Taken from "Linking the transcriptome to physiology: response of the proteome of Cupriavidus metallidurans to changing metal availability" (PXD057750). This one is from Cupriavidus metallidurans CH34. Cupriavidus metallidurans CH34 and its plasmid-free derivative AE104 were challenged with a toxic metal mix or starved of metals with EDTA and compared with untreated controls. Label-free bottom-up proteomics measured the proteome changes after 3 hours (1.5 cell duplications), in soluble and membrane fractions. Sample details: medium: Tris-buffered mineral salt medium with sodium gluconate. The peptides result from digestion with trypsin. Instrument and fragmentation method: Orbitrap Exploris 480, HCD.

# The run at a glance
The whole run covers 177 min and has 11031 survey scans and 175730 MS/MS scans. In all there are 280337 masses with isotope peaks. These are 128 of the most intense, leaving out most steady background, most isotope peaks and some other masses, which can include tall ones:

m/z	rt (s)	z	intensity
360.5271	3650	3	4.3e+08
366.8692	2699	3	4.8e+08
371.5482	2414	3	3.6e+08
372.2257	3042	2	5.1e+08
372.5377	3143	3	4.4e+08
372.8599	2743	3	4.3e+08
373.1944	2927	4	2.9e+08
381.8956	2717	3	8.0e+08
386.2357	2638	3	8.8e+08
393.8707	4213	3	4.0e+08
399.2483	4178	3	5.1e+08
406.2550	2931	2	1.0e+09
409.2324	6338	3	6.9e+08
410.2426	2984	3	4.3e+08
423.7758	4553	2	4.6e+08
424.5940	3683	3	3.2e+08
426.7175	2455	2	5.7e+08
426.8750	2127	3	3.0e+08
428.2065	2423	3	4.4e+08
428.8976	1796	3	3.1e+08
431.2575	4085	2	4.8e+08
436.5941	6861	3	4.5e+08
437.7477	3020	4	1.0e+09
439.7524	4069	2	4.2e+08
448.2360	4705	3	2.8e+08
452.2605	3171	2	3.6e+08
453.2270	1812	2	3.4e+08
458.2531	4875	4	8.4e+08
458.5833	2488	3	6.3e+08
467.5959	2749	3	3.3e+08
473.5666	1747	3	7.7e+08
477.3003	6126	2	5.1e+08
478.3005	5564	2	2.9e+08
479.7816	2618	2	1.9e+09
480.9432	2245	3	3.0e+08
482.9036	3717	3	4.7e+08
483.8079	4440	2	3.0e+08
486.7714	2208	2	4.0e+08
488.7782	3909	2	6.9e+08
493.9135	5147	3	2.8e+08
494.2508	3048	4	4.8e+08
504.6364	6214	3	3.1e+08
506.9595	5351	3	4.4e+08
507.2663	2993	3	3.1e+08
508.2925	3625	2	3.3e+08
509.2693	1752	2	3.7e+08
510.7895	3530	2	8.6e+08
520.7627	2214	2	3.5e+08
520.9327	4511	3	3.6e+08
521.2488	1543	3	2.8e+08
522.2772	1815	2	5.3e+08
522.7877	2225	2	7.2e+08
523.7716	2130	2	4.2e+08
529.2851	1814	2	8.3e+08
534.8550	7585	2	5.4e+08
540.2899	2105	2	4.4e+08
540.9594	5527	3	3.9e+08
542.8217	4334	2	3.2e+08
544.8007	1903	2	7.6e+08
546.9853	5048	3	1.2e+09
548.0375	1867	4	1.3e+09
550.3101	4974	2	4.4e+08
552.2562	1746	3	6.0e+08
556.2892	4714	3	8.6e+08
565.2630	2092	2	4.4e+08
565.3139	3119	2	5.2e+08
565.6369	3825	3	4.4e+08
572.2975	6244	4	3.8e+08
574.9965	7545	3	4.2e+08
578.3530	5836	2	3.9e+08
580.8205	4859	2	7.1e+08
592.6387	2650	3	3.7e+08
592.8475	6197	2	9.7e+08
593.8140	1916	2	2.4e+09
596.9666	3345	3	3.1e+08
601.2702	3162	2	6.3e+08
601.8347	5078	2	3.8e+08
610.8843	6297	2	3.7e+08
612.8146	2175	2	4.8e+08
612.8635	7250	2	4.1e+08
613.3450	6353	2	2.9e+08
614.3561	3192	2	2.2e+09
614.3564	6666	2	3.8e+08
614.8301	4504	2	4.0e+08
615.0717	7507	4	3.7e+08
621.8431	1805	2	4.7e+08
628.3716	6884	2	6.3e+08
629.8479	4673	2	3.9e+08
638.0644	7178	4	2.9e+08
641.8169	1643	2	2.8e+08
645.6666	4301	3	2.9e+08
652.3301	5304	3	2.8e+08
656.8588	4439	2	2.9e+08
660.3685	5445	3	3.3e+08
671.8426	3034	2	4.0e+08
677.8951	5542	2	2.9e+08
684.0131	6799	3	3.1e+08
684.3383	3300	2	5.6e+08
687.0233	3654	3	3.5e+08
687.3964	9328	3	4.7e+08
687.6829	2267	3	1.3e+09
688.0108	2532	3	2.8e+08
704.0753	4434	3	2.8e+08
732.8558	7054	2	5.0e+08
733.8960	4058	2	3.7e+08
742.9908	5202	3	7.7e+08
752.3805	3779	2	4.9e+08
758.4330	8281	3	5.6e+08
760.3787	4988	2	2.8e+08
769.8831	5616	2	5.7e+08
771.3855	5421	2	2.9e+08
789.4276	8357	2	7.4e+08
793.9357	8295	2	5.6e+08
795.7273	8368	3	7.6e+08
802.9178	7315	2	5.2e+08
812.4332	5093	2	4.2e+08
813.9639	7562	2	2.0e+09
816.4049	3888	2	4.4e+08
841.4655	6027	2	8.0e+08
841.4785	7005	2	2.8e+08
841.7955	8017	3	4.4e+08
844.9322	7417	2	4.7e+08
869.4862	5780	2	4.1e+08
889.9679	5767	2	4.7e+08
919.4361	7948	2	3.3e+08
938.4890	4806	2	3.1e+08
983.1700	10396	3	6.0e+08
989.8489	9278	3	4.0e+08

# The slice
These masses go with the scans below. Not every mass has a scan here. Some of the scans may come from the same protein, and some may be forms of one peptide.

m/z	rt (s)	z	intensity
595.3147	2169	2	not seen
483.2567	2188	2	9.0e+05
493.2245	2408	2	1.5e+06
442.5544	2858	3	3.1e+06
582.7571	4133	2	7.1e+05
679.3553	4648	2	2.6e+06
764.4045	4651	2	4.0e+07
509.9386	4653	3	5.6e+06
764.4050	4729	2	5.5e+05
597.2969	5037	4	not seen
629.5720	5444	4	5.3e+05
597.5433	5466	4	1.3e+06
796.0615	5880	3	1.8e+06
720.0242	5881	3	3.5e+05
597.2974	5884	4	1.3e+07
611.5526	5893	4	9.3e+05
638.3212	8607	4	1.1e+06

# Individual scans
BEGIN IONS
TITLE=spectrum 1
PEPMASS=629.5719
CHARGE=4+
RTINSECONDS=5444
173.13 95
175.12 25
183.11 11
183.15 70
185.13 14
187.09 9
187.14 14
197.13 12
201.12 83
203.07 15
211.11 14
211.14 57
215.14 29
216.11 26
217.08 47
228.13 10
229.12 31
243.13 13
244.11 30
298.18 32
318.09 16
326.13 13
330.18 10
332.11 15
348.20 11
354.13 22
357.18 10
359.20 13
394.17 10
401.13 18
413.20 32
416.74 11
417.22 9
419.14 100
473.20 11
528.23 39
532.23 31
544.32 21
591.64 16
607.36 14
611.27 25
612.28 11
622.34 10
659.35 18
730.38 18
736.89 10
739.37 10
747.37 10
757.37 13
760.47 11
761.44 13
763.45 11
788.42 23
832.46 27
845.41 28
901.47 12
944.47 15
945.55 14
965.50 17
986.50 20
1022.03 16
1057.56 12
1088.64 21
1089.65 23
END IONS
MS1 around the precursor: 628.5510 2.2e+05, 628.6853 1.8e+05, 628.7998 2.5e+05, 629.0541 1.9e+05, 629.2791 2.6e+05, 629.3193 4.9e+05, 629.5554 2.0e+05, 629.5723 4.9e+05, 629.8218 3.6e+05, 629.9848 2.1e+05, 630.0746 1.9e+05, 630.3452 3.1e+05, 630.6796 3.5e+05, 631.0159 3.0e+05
Annotated peaks: 607.36 -> y5, 763.45 -> y7, 965.50 -> y9, 736.89 -> y13(2+), 901.47 -> y16(2+), 986.50 -> y18(2+), 1022.03 -> y19(2+), 229.12 -> b2, 747.37 -> b21(3+), 211.11 -> b2-H2O, 201.12 -> a2
Candidate sequences:
  VEGWAGIEEAHKEISDGVANFKK isolated at M+1 (90%)
Protein: Inorganic pyrophosphatase (ppa, Q1LQL2)

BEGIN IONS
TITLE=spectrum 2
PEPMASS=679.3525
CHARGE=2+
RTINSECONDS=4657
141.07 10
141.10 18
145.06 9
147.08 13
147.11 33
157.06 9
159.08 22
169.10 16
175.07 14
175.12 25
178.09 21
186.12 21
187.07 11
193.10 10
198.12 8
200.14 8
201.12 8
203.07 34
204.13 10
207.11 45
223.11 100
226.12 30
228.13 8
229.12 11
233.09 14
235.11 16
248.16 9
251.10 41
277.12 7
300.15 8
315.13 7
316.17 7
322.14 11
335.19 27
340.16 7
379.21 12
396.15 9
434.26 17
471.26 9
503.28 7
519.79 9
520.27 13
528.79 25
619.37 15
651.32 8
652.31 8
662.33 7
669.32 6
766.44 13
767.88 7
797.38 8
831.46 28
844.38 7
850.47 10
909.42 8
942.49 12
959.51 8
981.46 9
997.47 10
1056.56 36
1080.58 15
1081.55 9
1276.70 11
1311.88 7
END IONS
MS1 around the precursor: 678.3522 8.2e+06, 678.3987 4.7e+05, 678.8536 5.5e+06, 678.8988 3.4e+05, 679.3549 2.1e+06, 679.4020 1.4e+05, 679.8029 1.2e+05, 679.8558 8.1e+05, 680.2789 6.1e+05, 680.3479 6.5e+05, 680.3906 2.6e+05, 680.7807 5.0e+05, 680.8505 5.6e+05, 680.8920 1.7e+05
Annotated peaks: 147.11 -> y1, 503.28 -> y4, 831.46 -> y7, 959.51 -> y8, 1056.56 -> y9, 528.79 -> y9(2+), 203.07 -> b2, 942.49 -> y8-NH3, 471.26 -> y8-H2O(2+), 519.79 -> y9-H2O(2+), 520.27 -> y9-NH3(2+), 175.07 -> a2, 340.16 -> int PQN
Candidate sequences:
  SDVPQNTLDQIK (99%)
Protein: Inorganic pyrophosphatase (ppa, Q1LQL2)

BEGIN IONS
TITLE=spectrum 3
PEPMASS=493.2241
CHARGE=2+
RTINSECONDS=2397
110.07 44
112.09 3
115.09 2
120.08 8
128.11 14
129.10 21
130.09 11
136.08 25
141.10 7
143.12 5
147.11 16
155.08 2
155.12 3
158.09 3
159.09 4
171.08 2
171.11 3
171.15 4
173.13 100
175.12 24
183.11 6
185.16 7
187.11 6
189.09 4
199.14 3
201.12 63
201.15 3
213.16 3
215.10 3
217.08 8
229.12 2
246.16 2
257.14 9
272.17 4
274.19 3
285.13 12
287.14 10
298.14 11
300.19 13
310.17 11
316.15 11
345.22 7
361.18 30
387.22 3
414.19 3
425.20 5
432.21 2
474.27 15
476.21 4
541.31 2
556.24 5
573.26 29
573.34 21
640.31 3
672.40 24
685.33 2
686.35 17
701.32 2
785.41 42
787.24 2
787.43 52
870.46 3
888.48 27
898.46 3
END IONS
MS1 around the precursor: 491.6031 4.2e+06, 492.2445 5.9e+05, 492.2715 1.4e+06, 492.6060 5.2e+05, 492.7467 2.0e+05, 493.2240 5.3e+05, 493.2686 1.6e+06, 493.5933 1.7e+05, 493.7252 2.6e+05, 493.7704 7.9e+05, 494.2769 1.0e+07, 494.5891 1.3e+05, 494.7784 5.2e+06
Annotated peaks: 147.11 -> y1, 310.17 -> y2, 425.20 -> y3, 701.32 -> y5, 285.13 -> b2, 432.21 -> b3, 129.10 -> y1-H2O, 130.09 -> y1-NH3, 414.19 -> b3-H2O, 257.14 -> a2, 110.07 -> imm(H), 120.08 -> imm(F), 136.08 -> imm(Y)
Candidate sequences:
  HFFEN[Deamidated]YK (60%)
  another sequence or form (40%)
Protein: Inorganic pyrophosphatase (ppa, Q1LQL2), if the peptide is right

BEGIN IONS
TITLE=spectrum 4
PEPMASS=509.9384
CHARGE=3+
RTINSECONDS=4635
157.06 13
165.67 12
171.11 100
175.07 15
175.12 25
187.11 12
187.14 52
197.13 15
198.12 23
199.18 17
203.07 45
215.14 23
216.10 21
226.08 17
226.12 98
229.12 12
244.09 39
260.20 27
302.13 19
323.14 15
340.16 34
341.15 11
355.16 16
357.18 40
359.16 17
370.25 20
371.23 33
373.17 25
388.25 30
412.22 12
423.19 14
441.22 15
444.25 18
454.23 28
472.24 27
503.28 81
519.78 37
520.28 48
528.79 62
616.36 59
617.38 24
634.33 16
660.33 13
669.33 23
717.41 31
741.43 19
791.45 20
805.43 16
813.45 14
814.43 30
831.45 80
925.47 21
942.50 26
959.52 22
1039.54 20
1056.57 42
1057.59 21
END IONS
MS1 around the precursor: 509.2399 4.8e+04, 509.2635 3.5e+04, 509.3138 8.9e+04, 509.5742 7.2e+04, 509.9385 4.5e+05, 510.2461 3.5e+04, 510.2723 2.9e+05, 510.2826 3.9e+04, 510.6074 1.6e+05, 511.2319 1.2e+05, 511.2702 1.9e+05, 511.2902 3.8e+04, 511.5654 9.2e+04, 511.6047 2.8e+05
Compared with scan 2, this peptide measures about 170.10 Da heavier. Shared peaks include that scan's y4, y7, y8, y9 and y9(2+). Moved by the same mass: that scan's b2 to 373.17 (b4 here).
Annotated peaks: 260.20 -> y2, 388.25 -> y3, 503.28 -> y4, 616.36 -> y5, 717.41 -> y6, 831.45 -> y7, 959.52 -> y8, 1056.57 -> y9, 528.79 -> y9(2+), 171.11 -> b2, 373.17 -> b4, 472.24 -> b5, 370.25 -> y3-H2O, 371.23 -> y3-NH3, 813.45 -> y7-H2O, 814.43 -> y7-NH3, 942.50 -> y8-NH3, 1039.54 -> y9-NH3, 519.78 -> y9-H2O(2+), 520.28 -> y9-NH3(2+), 355.16 -> b4-H2O, 454.23 -> b5-H2O, 444.25 -> a5, 175.07 -> int SD-CO, 187.14 -> int TL-CO, 197.13 -> int VP, 198.12 -> int PQ-CO, 203.07 -> int SD, 215.14 -> int TL, 216.10 -> int NT, 226.12 -> int PQ, 229.12 -> int LD, 244.09 -> int DQ, 302.13 -> int SDV, 340.16 -> int PQN, 357.18 -> int LDQ
Candidate sequences:
  GLSDVPQNTLDQIK (99%)
Protein: Inorganic pyrophosphatase (ppa, Q1LQL2)

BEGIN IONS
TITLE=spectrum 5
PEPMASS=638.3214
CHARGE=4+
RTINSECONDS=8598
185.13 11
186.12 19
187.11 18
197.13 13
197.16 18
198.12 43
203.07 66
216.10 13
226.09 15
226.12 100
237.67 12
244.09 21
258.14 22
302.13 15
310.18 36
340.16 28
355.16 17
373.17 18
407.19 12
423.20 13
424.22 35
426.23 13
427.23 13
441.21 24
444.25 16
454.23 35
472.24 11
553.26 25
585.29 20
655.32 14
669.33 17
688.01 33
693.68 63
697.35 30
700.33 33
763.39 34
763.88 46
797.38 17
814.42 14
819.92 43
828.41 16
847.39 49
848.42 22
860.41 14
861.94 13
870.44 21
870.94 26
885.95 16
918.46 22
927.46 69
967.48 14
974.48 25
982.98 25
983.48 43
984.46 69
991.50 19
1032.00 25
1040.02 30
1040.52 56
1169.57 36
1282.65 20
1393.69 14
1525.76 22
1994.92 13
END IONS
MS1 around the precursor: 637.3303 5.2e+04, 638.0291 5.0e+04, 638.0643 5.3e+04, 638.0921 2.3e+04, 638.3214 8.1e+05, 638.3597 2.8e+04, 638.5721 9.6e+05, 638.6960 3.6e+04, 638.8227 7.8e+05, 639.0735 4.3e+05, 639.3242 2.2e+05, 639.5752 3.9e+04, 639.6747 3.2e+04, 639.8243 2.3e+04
Relative to scan 4, the neutral mass is about 1022.46 Da heavier. The peaks in common include that scan's b4 and b5. Shifted by that mass, divided by the ion's charge: scan 4's y2 to 1282.65 (y9 here), y4 to 1525.76 (y11 here), y9(2+) to 1040.02 (y16(2+) here).
Annotated peaks: 310.18 -> y2, 424.22 -> y3, 553.26 -> y4, 700.33 -> y5, 847.39 -> y6, 984.46 -> y7, 1169.57 -> y8, 585.29 -> y8(2+), 1282.65 -> y9, 1525.76 -> y11, 763.39 -> y11(2+), 819.92 -> y12(2+), 870.44 -> y13(2+), 927.46 -> y14(2+), 991.50 -> y15(2+), 1040.02 -> y16(2+), 693.68 -> y16(3+), 258.14 -> b3, 373.17 -> b4, 472.24 -> b5, 697.35 -> b7, 407.19 -> y3-NH3, 1393.69 -> y10-NH3, 861.94 -> y13-NH3(2+), 918.46 -> y14-H2O(2+), 982.98 -> y15-NH3(2+), 355.16 -> b4-H2O, 454.23 -> b5-H2O, 444.25 -> a5, 197.13 -> int VP, 198.12 -> int PQ-CO, 203.07 -> int SD, 216.10 -> int NT, 226.12 -> int PQ, 244.09 -> int DQ, 302.13 -> int SDV, 340.16 -> int PQN, 441.21 -> int PQNT, 870.94 -> y13(2+) M+1, 983.48 -> y15-NH3(2+) M+1, 1040.52 -> y16(2+) M+1
Candidate sequences:
  GLSDVPQNTLDQIK[Carbamidomethyl]HFFENYK (90%)
Protein: Inorganic pyrophosphatase (ppa, Q1LQL2)

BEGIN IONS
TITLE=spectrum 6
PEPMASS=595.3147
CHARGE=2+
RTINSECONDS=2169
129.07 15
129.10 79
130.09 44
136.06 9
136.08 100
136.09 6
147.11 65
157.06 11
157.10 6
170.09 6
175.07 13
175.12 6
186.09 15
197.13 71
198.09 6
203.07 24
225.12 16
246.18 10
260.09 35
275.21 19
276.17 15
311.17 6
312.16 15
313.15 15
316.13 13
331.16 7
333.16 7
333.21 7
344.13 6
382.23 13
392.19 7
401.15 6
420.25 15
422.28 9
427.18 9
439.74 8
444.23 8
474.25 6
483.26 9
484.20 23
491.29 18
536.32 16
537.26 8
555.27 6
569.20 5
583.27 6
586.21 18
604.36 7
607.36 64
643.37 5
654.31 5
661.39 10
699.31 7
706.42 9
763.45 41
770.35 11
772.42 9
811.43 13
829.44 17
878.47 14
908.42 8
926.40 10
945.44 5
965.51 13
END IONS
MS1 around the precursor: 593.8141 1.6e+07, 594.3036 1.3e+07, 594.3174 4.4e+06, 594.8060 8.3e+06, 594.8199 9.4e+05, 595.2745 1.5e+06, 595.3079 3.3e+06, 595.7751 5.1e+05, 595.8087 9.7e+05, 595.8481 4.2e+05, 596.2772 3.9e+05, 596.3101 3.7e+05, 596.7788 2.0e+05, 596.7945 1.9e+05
Annotated peaks: 147.11 -> y1, 275.21 -> y2, 422.28 -> y3, 536.32 -> y4, 607.36 -> y5, 706.42 -> y6, 763.45 -> y7, 382.23 -> y7(2+), 878.47 -> y8, 439.74 -> y8(2+), 965.51 -> y9, 483.26 -> y9(2+), 225.12 -> b2, 312.16 -> b3, 427.18 -> b4, 484.20 -> b5, 583.27 -> b6, 654.31 -> b7, 129.10 -> y1-H2O, 130.09 -> y1-NH3, 197.13 -> a2, 157.10 -> int GV, 175.07 -> int SD-CO, 186.09 -> int AN, 203.07 -> int SD, 260.09 -> int SDG, 276.17 -> int FK, 333.16 -> int ANF
Candidate sequences:
  [Glu->pyro-Glu]-EISDGVANFKK (75%)
  another sequence or form (25%)
Protein: Inorganic pyrophosphatase (ppa, Q1LQL2), if the peptide is right

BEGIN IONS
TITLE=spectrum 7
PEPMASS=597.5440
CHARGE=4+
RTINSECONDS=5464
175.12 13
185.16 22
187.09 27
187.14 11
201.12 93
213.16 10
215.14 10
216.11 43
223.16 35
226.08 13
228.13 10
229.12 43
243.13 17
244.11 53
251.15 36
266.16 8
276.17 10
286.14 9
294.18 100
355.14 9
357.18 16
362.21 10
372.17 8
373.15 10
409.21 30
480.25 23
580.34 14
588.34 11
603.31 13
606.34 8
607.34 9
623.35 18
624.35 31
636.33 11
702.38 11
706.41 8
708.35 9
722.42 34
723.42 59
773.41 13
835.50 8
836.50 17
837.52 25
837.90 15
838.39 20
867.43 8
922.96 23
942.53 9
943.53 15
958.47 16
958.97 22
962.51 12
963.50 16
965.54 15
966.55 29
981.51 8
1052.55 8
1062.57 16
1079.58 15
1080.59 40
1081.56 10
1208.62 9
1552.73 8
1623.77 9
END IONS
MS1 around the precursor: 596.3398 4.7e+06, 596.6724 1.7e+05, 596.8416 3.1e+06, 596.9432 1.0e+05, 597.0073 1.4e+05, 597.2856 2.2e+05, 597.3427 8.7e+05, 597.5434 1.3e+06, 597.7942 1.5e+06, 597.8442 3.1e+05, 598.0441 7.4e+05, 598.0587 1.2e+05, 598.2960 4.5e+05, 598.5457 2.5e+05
Annotated peaks: 294.18 -> y2, 409.21 -> y3, 480.25 -> y4, 636.33 -> y6, 838.39 -> y8, 1208.62 -> y11, 837.90 -> y15(2+), 922.96 -> y17(2+), 958.47 -> y18(2+), 229.12 -> b2, 286.14 -> b3, 276.17 -> y2-H2O, 201.12 -> a2, 228.13 -> int GVA, 355.14 -> int EGW-H2O, 373.15 -> int EGW, 958.97 -> y18(2+) M+1
Candidate sequences:
  VEGWAGIEEAHKEISDGVAN[Deamidated]FK (99%)
Protein: Inorganic pyrophosphatase (ppa, Q1LQL2)

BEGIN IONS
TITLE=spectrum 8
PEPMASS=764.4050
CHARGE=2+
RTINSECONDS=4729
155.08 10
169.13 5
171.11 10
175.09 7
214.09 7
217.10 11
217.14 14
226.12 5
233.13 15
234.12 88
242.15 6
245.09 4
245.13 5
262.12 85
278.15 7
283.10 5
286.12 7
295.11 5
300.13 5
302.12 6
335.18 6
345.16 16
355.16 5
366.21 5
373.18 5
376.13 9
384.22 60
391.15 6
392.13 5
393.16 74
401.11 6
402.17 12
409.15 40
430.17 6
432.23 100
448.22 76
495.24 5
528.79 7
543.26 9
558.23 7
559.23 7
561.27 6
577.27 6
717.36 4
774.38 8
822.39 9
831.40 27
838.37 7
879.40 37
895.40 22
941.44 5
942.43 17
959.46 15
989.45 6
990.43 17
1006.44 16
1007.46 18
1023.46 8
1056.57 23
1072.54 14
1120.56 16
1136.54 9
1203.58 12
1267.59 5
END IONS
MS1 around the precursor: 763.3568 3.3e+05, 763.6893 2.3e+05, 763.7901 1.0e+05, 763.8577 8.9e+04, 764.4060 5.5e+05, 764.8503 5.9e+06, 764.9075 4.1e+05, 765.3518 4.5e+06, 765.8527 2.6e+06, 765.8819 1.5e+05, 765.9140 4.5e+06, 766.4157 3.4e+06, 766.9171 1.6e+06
The same neutral mass as scan 4, in a different charge state, but 2 min later. Recurring here: that scan's b2, b4, y9 and y9(2+).
Annotated peaks: 1056.57 -> y9, 528.79 -> y9(2+), 171.11 -> b2, 373.18 -> b4, 355.16 -> b4-H2O
Candidate sequences:
  GLSDVPQNTLDQIK (60%)
  another sequence or form (40%)
Protein: Inorganic pyrophosphatase (ppa, Q1LQL2), if the peptide is right
Another precursor seems to contribute: NFMIQGGGFEPGM[Oxidation]K [z=2] - 262.12 -> b2, 393.16 -> b3, 448.22 -> y4, 577.27 -> y5, 838.37 -> y8, 895.40 -> y9, 1023.46 -> y10, 1136.54 -> y11, 1267.59 -> y12

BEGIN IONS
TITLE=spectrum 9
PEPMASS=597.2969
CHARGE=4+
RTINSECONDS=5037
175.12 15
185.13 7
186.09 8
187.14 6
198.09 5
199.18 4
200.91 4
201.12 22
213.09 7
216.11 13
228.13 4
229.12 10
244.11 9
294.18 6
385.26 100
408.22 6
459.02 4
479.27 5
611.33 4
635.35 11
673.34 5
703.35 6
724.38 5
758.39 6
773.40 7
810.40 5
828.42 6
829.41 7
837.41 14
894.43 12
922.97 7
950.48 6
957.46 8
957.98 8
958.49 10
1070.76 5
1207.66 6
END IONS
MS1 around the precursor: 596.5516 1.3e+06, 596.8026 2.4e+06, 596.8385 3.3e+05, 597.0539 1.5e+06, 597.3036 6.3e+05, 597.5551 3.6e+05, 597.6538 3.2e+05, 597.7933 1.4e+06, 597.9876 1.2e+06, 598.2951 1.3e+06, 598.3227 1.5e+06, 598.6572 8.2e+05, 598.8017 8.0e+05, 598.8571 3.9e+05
Compared with scan 7, this peptide measures about 0.99 Da lighter. Recurring here: scan 7's b2 and y2. Shifted by that mass, divided by the ion's charge: that scan's y3 to 408.22, y4 to 479.27, y6 to 635.35, y8 to 837.41, y18(2+) to 957.98.
Annotated peaks: 294.18 -> y2, 408.22 -> y3, 479.27 -> y4, 635.35 -> y6, 837.41 -> y8, 950.48 -> y9, 957.98 -> y18(2+), 229.12 -> b2, 828.42 -> y15-H2O(2+), 810.40 -> b15-NH3(2+), 201.12 -> a2, 228.13 -> int GVA
Candidate sequences:
  VEGWAGIEEAHKEISDGVANFK (90%)
Protein: Inorganic pyrophosphatase (ppa, Q1LQL2)

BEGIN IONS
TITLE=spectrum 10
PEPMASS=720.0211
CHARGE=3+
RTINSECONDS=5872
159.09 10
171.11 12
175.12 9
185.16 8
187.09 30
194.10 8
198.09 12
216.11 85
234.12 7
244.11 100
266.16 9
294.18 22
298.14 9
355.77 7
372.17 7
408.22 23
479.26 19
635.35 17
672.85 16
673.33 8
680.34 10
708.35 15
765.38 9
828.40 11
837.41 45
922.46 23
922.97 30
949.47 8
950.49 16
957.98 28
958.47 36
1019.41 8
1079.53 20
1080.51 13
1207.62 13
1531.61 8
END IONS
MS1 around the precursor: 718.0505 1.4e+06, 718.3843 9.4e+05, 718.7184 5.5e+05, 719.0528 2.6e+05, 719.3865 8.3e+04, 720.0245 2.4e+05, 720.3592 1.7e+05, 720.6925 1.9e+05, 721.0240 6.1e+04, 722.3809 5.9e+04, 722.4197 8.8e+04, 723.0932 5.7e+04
Relative to scan 9, this peptide measures about 228.12 Da lighter. Recurring here: that scan's y2, y3, y4, y6, y8, y9 and y18(2+).
Annotated peaks: 294.18 -> y2, 408.22 -> y3, 479.26 -> y4, 635.35 -> y6, 837.41 -> y8, 950.49 -> y9, 1207.62 -> y11, 672.85 -> y12(2+), 922.46 -> y17(2+), 957.98 -> y18(2+), 244.11 -> b2, 372.17 -> b4, 1079.53 -> b10, 828.40 -> y15-H2O(2+), 949.47 -> y18-NH3(2+), 216.11 -> a2, 171.11 -> int GI, 159.09 -> imm(W), 922.97 -> y17(2+) M+1
Candidate sequences:
  GWAGIEEAHKEISDGVANFK (99%)
Protein: Inorganic pyrophosphatase (ppa, Q1LQL2)

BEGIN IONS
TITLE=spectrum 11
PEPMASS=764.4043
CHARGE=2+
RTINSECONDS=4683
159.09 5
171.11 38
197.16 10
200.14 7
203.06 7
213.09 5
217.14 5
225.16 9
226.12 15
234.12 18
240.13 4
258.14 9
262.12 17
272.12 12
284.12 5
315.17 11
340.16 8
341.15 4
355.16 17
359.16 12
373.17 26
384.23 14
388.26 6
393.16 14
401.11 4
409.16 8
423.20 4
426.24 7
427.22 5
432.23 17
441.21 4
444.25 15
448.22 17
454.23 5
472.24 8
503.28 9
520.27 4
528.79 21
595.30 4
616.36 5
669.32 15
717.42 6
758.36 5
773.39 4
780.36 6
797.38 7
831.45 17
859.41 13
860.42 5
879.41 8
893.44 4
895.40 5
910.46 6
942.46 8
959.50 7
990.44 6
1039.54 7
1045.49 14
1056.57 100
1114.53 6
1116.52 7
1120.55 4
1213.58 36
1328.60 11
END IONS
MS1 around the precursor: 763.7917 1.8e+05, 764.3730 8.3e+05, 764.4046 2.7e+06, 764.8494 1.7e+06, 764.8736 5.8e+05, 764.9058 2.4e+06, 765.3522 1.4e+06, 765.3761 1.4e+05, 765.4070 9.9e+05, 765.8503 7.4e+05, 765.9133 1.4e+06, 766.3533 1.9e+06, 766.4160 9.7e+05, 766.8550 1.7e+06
The same neutral mass as scan 4, in a different charge state. Recurring here: scan 4's b5, y3, y4, y5, y6, y7, y9 and y9(2+).
Annotated peaks: 388.26 -> y3, 503.28 -> y4, 616.36 -> y5, 717.42 -> y6, 831.45 -> y7, 1056.57 -> y9, 528.79 -> y9(2+), 171.11 -> b2, 258.14 -> b3, 373.17 -> b4, 472.24 -> b5, 1039.54 -> y9-NH3, 520.27 -> y9-NH3(2+), 240.13 -> b3-H2O, 355.16 -> b4-H2O, 454.23 -> b5-H2O, 444.25 -> a5, 203.06 -> int SD, 226.12 -> int PQ, 340.16 -> int PQN, 441.21 -> int PQNT, 669.32 -> int PQNTLD
Candidate sequences:
  GLSDVPQNTLDQIK (99%)
Protein: Inorganic pyrophosphatase (ppa, Q1LQL2)
Another precursor seems to contribute: NFM[Oxidation]IQGGGFEPGMK [z=2] - 262.12 -> b2, 409.16 -> b3, 432.23 -> y4, 879.41 -> y9, 1120.55 -> y11

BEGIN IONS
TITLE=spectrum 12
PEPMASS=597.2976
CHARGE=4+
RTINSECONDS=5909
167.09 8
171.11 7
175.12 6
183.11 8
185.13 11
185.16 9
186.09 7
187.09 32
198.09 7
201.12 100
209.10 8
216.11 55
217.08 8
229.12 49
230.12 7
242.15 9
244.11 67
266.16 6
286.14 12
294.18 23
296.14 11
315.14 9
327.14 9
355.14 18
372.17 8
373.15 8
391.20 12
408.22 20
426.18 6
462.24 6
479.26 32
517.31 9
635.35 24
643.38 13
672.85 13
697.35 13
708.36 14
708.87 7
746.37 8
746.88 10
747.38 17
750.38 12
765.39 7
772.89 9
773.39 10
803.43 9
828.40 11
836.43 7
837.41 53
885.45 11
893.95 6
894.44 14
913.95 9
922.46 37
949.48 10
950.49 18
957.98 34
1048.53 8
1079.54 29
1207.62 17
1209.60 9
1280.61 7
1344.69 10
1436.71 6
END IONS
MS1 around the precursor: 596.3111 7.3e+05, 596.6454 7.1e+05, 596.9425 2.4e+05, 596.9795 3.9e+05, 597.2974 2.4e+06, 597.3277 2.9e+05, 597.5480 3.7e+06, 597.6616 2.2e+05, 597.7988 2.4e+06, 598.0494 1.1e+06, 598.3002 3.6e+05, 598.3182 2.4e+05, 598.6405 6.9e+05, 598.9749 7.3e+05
The same precursor as scan 9, but 15 min later. The peaks in common include scan 9's b2, y2, y3, y4, y6, y8, y9 and y18(2+).
Annotated peaks: 294.18 -> y2, 408.22 -> y3, 479.26 -> y4, 635.35 -> y6, 750.38 -> y7, 837.41 -> y8, 950.49 -> y9, 1079.54 -> y10, 1207.62 -> y11, 1344.69 -> y12, 672.85 -> y12(2+), 772.89 -> y14(2+), 893.95 -> y16(2+), 922.46 -> y17(2+), 957.98 -> y18(2+), 229.12 -> b2, 286.14 -> b3, 391.20 -> y3-NH3, 462.24 -> y4-NH3, 828.40 -> y15-H2O(2+), 913.95 -> y17-NH3(2+), 949.48 -> y18-NH3(2+), 201.12 -> a2, 171.11 -> int GI, 186.09 -> int AN, 209.10 -> int AH, 216.11 -> int GW-CO, 242.15 -> int AGI, 244.11 -> int GW, 266.16 -> int HK, 315.14 -> int GWA, 372.17 -> int GWAG, 773.39 -> y14(2+) M+1
Candidate sequences:
  VEGWAGIEEAHKEISDGVANFK (99%)
Protein: Inorganic pyrophosphatase (ppa, Q1LQL2)

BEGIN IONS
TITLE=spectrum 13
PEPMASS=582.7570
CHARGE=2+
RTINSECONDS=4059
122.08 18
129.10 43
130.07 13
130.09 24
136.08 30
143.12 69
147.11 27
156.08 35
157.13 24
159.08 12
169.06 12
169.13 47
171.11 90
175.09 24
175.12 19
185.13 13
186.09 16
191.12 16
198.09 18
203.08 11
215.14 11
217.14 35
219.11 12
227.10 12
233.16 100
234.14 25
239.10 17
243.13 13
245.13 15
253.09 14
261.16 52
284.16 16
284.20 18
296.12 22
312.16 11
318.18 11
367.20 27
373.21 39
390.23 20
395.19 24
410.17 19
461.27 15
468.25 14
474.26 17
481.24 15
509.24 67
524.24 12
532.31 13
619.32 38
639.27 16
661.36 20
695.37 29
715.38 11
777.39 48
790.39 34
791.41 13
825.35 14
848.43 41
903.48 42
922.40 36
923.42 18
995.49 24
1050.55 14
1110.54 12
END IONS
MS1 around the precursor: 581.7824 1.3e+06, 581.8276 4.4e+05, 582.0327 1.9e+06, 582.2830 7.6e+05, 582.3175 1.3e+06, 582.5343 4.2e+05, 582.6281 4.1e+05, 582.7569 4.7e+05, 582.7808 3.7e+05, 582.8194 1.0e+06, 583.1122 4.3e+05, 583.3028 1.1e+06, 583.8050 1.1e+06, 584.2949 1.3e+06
Annotated peaks: -
Candidate sequences: no confident match
A peptide near this m/z would explain some peaks: IFLEEAAGVSK [z=2] - 147.11 -> y1, 234.14 -> y2, 261.16 -> b2, 390.23 -> y4, 461.27 -> y5, 532.31 -> y6, 790.39 -> y8, 903.48 -> y9, 1050.55 -> y10

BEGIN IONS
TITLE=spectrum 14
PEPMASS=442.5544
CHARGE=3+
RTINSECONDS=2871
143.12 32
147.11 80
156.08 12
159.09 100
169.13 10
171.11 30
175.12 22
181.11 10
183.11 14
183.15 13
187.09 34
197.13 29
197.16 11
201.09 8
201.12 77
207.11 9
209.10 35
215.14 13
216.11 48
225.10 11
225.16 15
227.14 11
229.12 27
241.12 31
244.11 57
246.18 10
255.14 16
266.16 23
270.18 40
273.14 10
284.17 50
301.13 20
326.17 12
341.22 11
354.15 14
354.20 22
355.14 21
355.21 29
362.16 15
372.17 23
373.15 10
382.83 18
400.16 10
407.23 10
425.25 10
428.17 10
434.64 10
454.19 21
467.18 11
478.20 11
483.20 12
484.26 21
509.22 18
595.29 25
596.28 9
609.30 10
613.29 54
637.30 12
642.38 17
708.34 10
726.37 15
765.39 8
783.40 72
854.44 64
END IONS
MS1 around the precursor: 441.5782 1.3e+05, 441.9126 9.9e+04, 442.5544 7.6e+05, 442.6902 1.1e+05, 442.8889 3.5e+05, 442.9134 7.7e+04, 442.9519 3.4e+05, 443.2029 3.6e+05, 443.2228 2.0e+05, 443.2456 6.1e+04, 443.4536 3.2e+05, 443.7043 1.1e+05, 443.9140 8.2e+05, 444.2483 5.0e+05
Annotated peaks: 147.11 -> y1, 284.17 -> y2, 355.21 -> y3, 484.26 -> y4, 613.29 -> y5, 783.40 -> y7, 854.44 -> y8, 229.12 -> b2, 266.16 -> y2-H2O, 595.29 -> y5-H2O, 765.39 -> y7-H2O, 201.12 -> a2, 143.12 -> int GI-CO, 171.11 -> int GI, 181.11 -> int AH-CO, 201.09 -> int EA, 209.10 -> int AH, 216.11 -> int GW-CO, 244.11 -> int GW, 372.17 -> int GWAG, 373.15 -> int EGW, 159.09 -> imm(W)
Candidate sequences:
  VEGWAGIEEAHK (99%)
Protein: Inorganic pyrophosphatase (ppa, Q1LQL2)

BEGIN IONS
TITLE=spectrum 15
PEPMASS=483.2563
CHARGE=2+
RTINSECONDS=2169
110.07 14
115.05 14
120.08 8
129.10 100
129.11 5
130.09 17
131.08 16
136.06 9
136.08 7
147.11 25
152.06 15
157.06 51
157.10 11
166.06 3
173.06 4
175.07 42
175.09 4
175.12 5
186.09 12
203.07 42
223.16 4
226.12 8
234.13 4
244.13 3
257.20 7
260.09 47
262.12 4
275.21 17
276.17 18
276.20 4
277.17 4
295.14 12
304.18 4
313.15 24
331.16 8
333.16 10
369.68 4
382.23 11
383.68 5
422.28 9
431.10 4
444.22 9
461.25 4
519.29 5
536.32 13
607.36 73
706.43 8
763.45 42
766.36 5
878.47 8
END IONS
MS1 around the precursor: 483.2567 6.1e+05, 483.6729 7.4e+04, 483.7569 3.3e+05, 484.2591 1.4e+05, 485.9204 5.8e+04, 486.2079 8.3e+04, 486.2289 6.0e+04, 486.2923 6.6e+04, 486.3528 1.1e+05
Annotated peaks: 147.11 -> y1, 275.21 -> y2, 422.28 -> y3, 536.32 -> y4, 607.36 -> y5, 304.18 -> y5(2+), 706.43 -> y6, 763.45 -> y7, 382.23 -> y7(2+), 878.47 -> y8, 203.07 -> b2, 260.09 -> b3, 129.10 -> y1-H2O, 130.09 -> y1-NH3, 257.20 -> y2-H2O, 519.29 -> y4-NH3, 175.07 -> a2, 157.10 -> int GV, 173.06 -> int DG, 186.09 -> int AN, 234.13 -> int NF-CO, 262.12 -> int NF, 276.17 -> int FK, 333.16 -> int ANF, 461.25 -> int ANFK, 120.08 -> imm(F)
Candidate sequences:
  SDGVANFKK (99%)
Protein: Inorganic pyrophosphatase (ppa, Q1LQL2)

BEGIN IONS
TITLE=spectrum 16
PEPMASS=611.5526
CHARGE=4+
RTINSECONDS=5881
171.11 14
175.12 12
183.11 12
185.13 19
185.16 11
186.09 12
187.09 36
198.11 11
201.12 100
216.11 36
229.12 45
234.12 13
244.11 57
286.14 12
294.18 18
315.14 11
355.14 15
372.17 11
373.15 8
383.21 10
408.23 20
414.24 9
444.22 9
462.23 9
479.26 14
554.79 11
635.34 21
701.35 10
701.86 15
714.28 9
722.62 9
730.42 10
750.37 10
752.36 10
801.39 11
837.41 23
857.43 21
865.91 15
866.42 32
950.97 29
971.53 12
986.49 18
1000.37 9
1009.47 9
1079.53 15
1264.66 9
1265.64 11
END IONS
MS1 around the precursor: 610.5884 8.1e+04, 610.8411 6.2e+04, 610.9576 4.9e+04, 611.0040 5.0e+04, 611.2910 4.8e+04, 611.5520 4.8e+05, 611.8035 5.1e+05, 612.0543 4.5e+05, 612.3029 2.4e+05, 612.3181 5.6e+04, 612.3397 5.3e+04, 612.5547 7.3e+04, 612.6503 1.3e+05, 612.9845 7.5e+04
Relative to scan 12, the neutral mass is about 57.02 Da heavier. Recurring here: scan 12's b3, y2, y3, y4, y6, y7, y8 and y10. Shifted by that mass, divided by the ion's charge: that scan's y11 to 1264.66, y12(2+) to 701.35, y14(2+) to 801.39, y17(2+) to 950.97, y18(2+) to 986.49.
Annotated peaks: 294.18 -> y2, 408.23 -> y3, 479.26 -> y4, 635.34 -> y6, 750.37 -> y7, 837.41 -> y8, 1079.53 -> y10, 1264.66 -> y11, 701.35 -> y12(2+), 801.39 -> y14(2+), 865.91 -> y15(2+), 950.97 -> y17(2+), 986.49 -> y18(2+), 229.12 -> b2, 286.14 -> b3, 1009.47 -> b19-H2O(2+), 201.12 -> a2, 171.11 -> int GI, 186.09 -> int AN, 216.11 -> int GW-CO, 244.11 -> int GW, 315.14 -> int GWA, 355.14 -> int EGW-H2O, 373.15 -> int EGW, 701.86 -> y12(2+) M+1
Candidate sequences:
  VEGWAGIEEAHK[Carbamidomethyl]EISDGVANFK (65%)
  VEGWAGIEEAH[Carbamidomethyl]KEISDGVANFK (10%)
  another sequence or form (25%)
Protein: Inorganic pyrophosphatase (ppa, Q1LQL2), if the peptide is right

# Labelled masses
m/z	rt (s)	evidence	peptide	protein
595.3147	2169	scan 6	[Glu->pyro-Glu]-EISDGVANFKK (uncertain)	ppa, if the peptide is right
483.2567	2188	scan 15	SDGVANFKK	ppa
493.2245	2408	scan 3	HFFEN[Deamidated]YK (uncertain)	ppa, if the peptide is right
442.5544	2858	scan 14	VEGWAGIEEAHK	ppa
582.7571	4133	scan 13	not assigned	-
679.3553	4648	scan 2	SDVPQNTLDQIK	ppa
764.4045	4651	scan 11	GLSDVPQNTLDQIK	ppa
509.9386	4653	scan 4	GLSDVPQNTLDQIK	ppa
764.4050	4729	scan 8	GLSDVPQNTLDQIK (uncertain)	ppa, if the peptide is right
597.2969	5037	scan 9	VEGWAGIEEAHKEISDGVANFK	ppa
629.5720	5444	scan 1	VEGWAGIEEAHKEISDGVANFKK isolated at M+1	ppa
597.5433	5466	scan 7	VEGWAGIEEAHKEISDGVAN[Deamidated]FK	ppa
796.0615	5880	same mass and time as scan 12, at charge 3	VEGWAGIEEAHKEISDGVANFK	ppa
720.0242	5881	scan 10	GWAGIEEAHKEISDGVANFK	ppa
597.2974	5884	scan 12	VEGWAGIEEAHKEISDGVANFK	ppa
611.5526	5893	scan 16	VEGWAGIEEAHK[Carbamidomethyl]EISDGVANFK (uncertain)	ppa, if the peptide is right
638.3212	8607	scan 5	GLSDVPQNTLDQIK[Carbamidomethyl]HFFENYK	ppa

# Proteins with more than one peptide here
- Scans 1, 2, 4, 5, 7, 9, 10, 11, 12, 14 and 15: 8 peptides of Inorganic pyrophosphatase (ppa, Q1LQL2). These scans cover residues 123-143 and 153-175 of its 175 residues. Scans 3, 6, 8 and 16 may belong here too.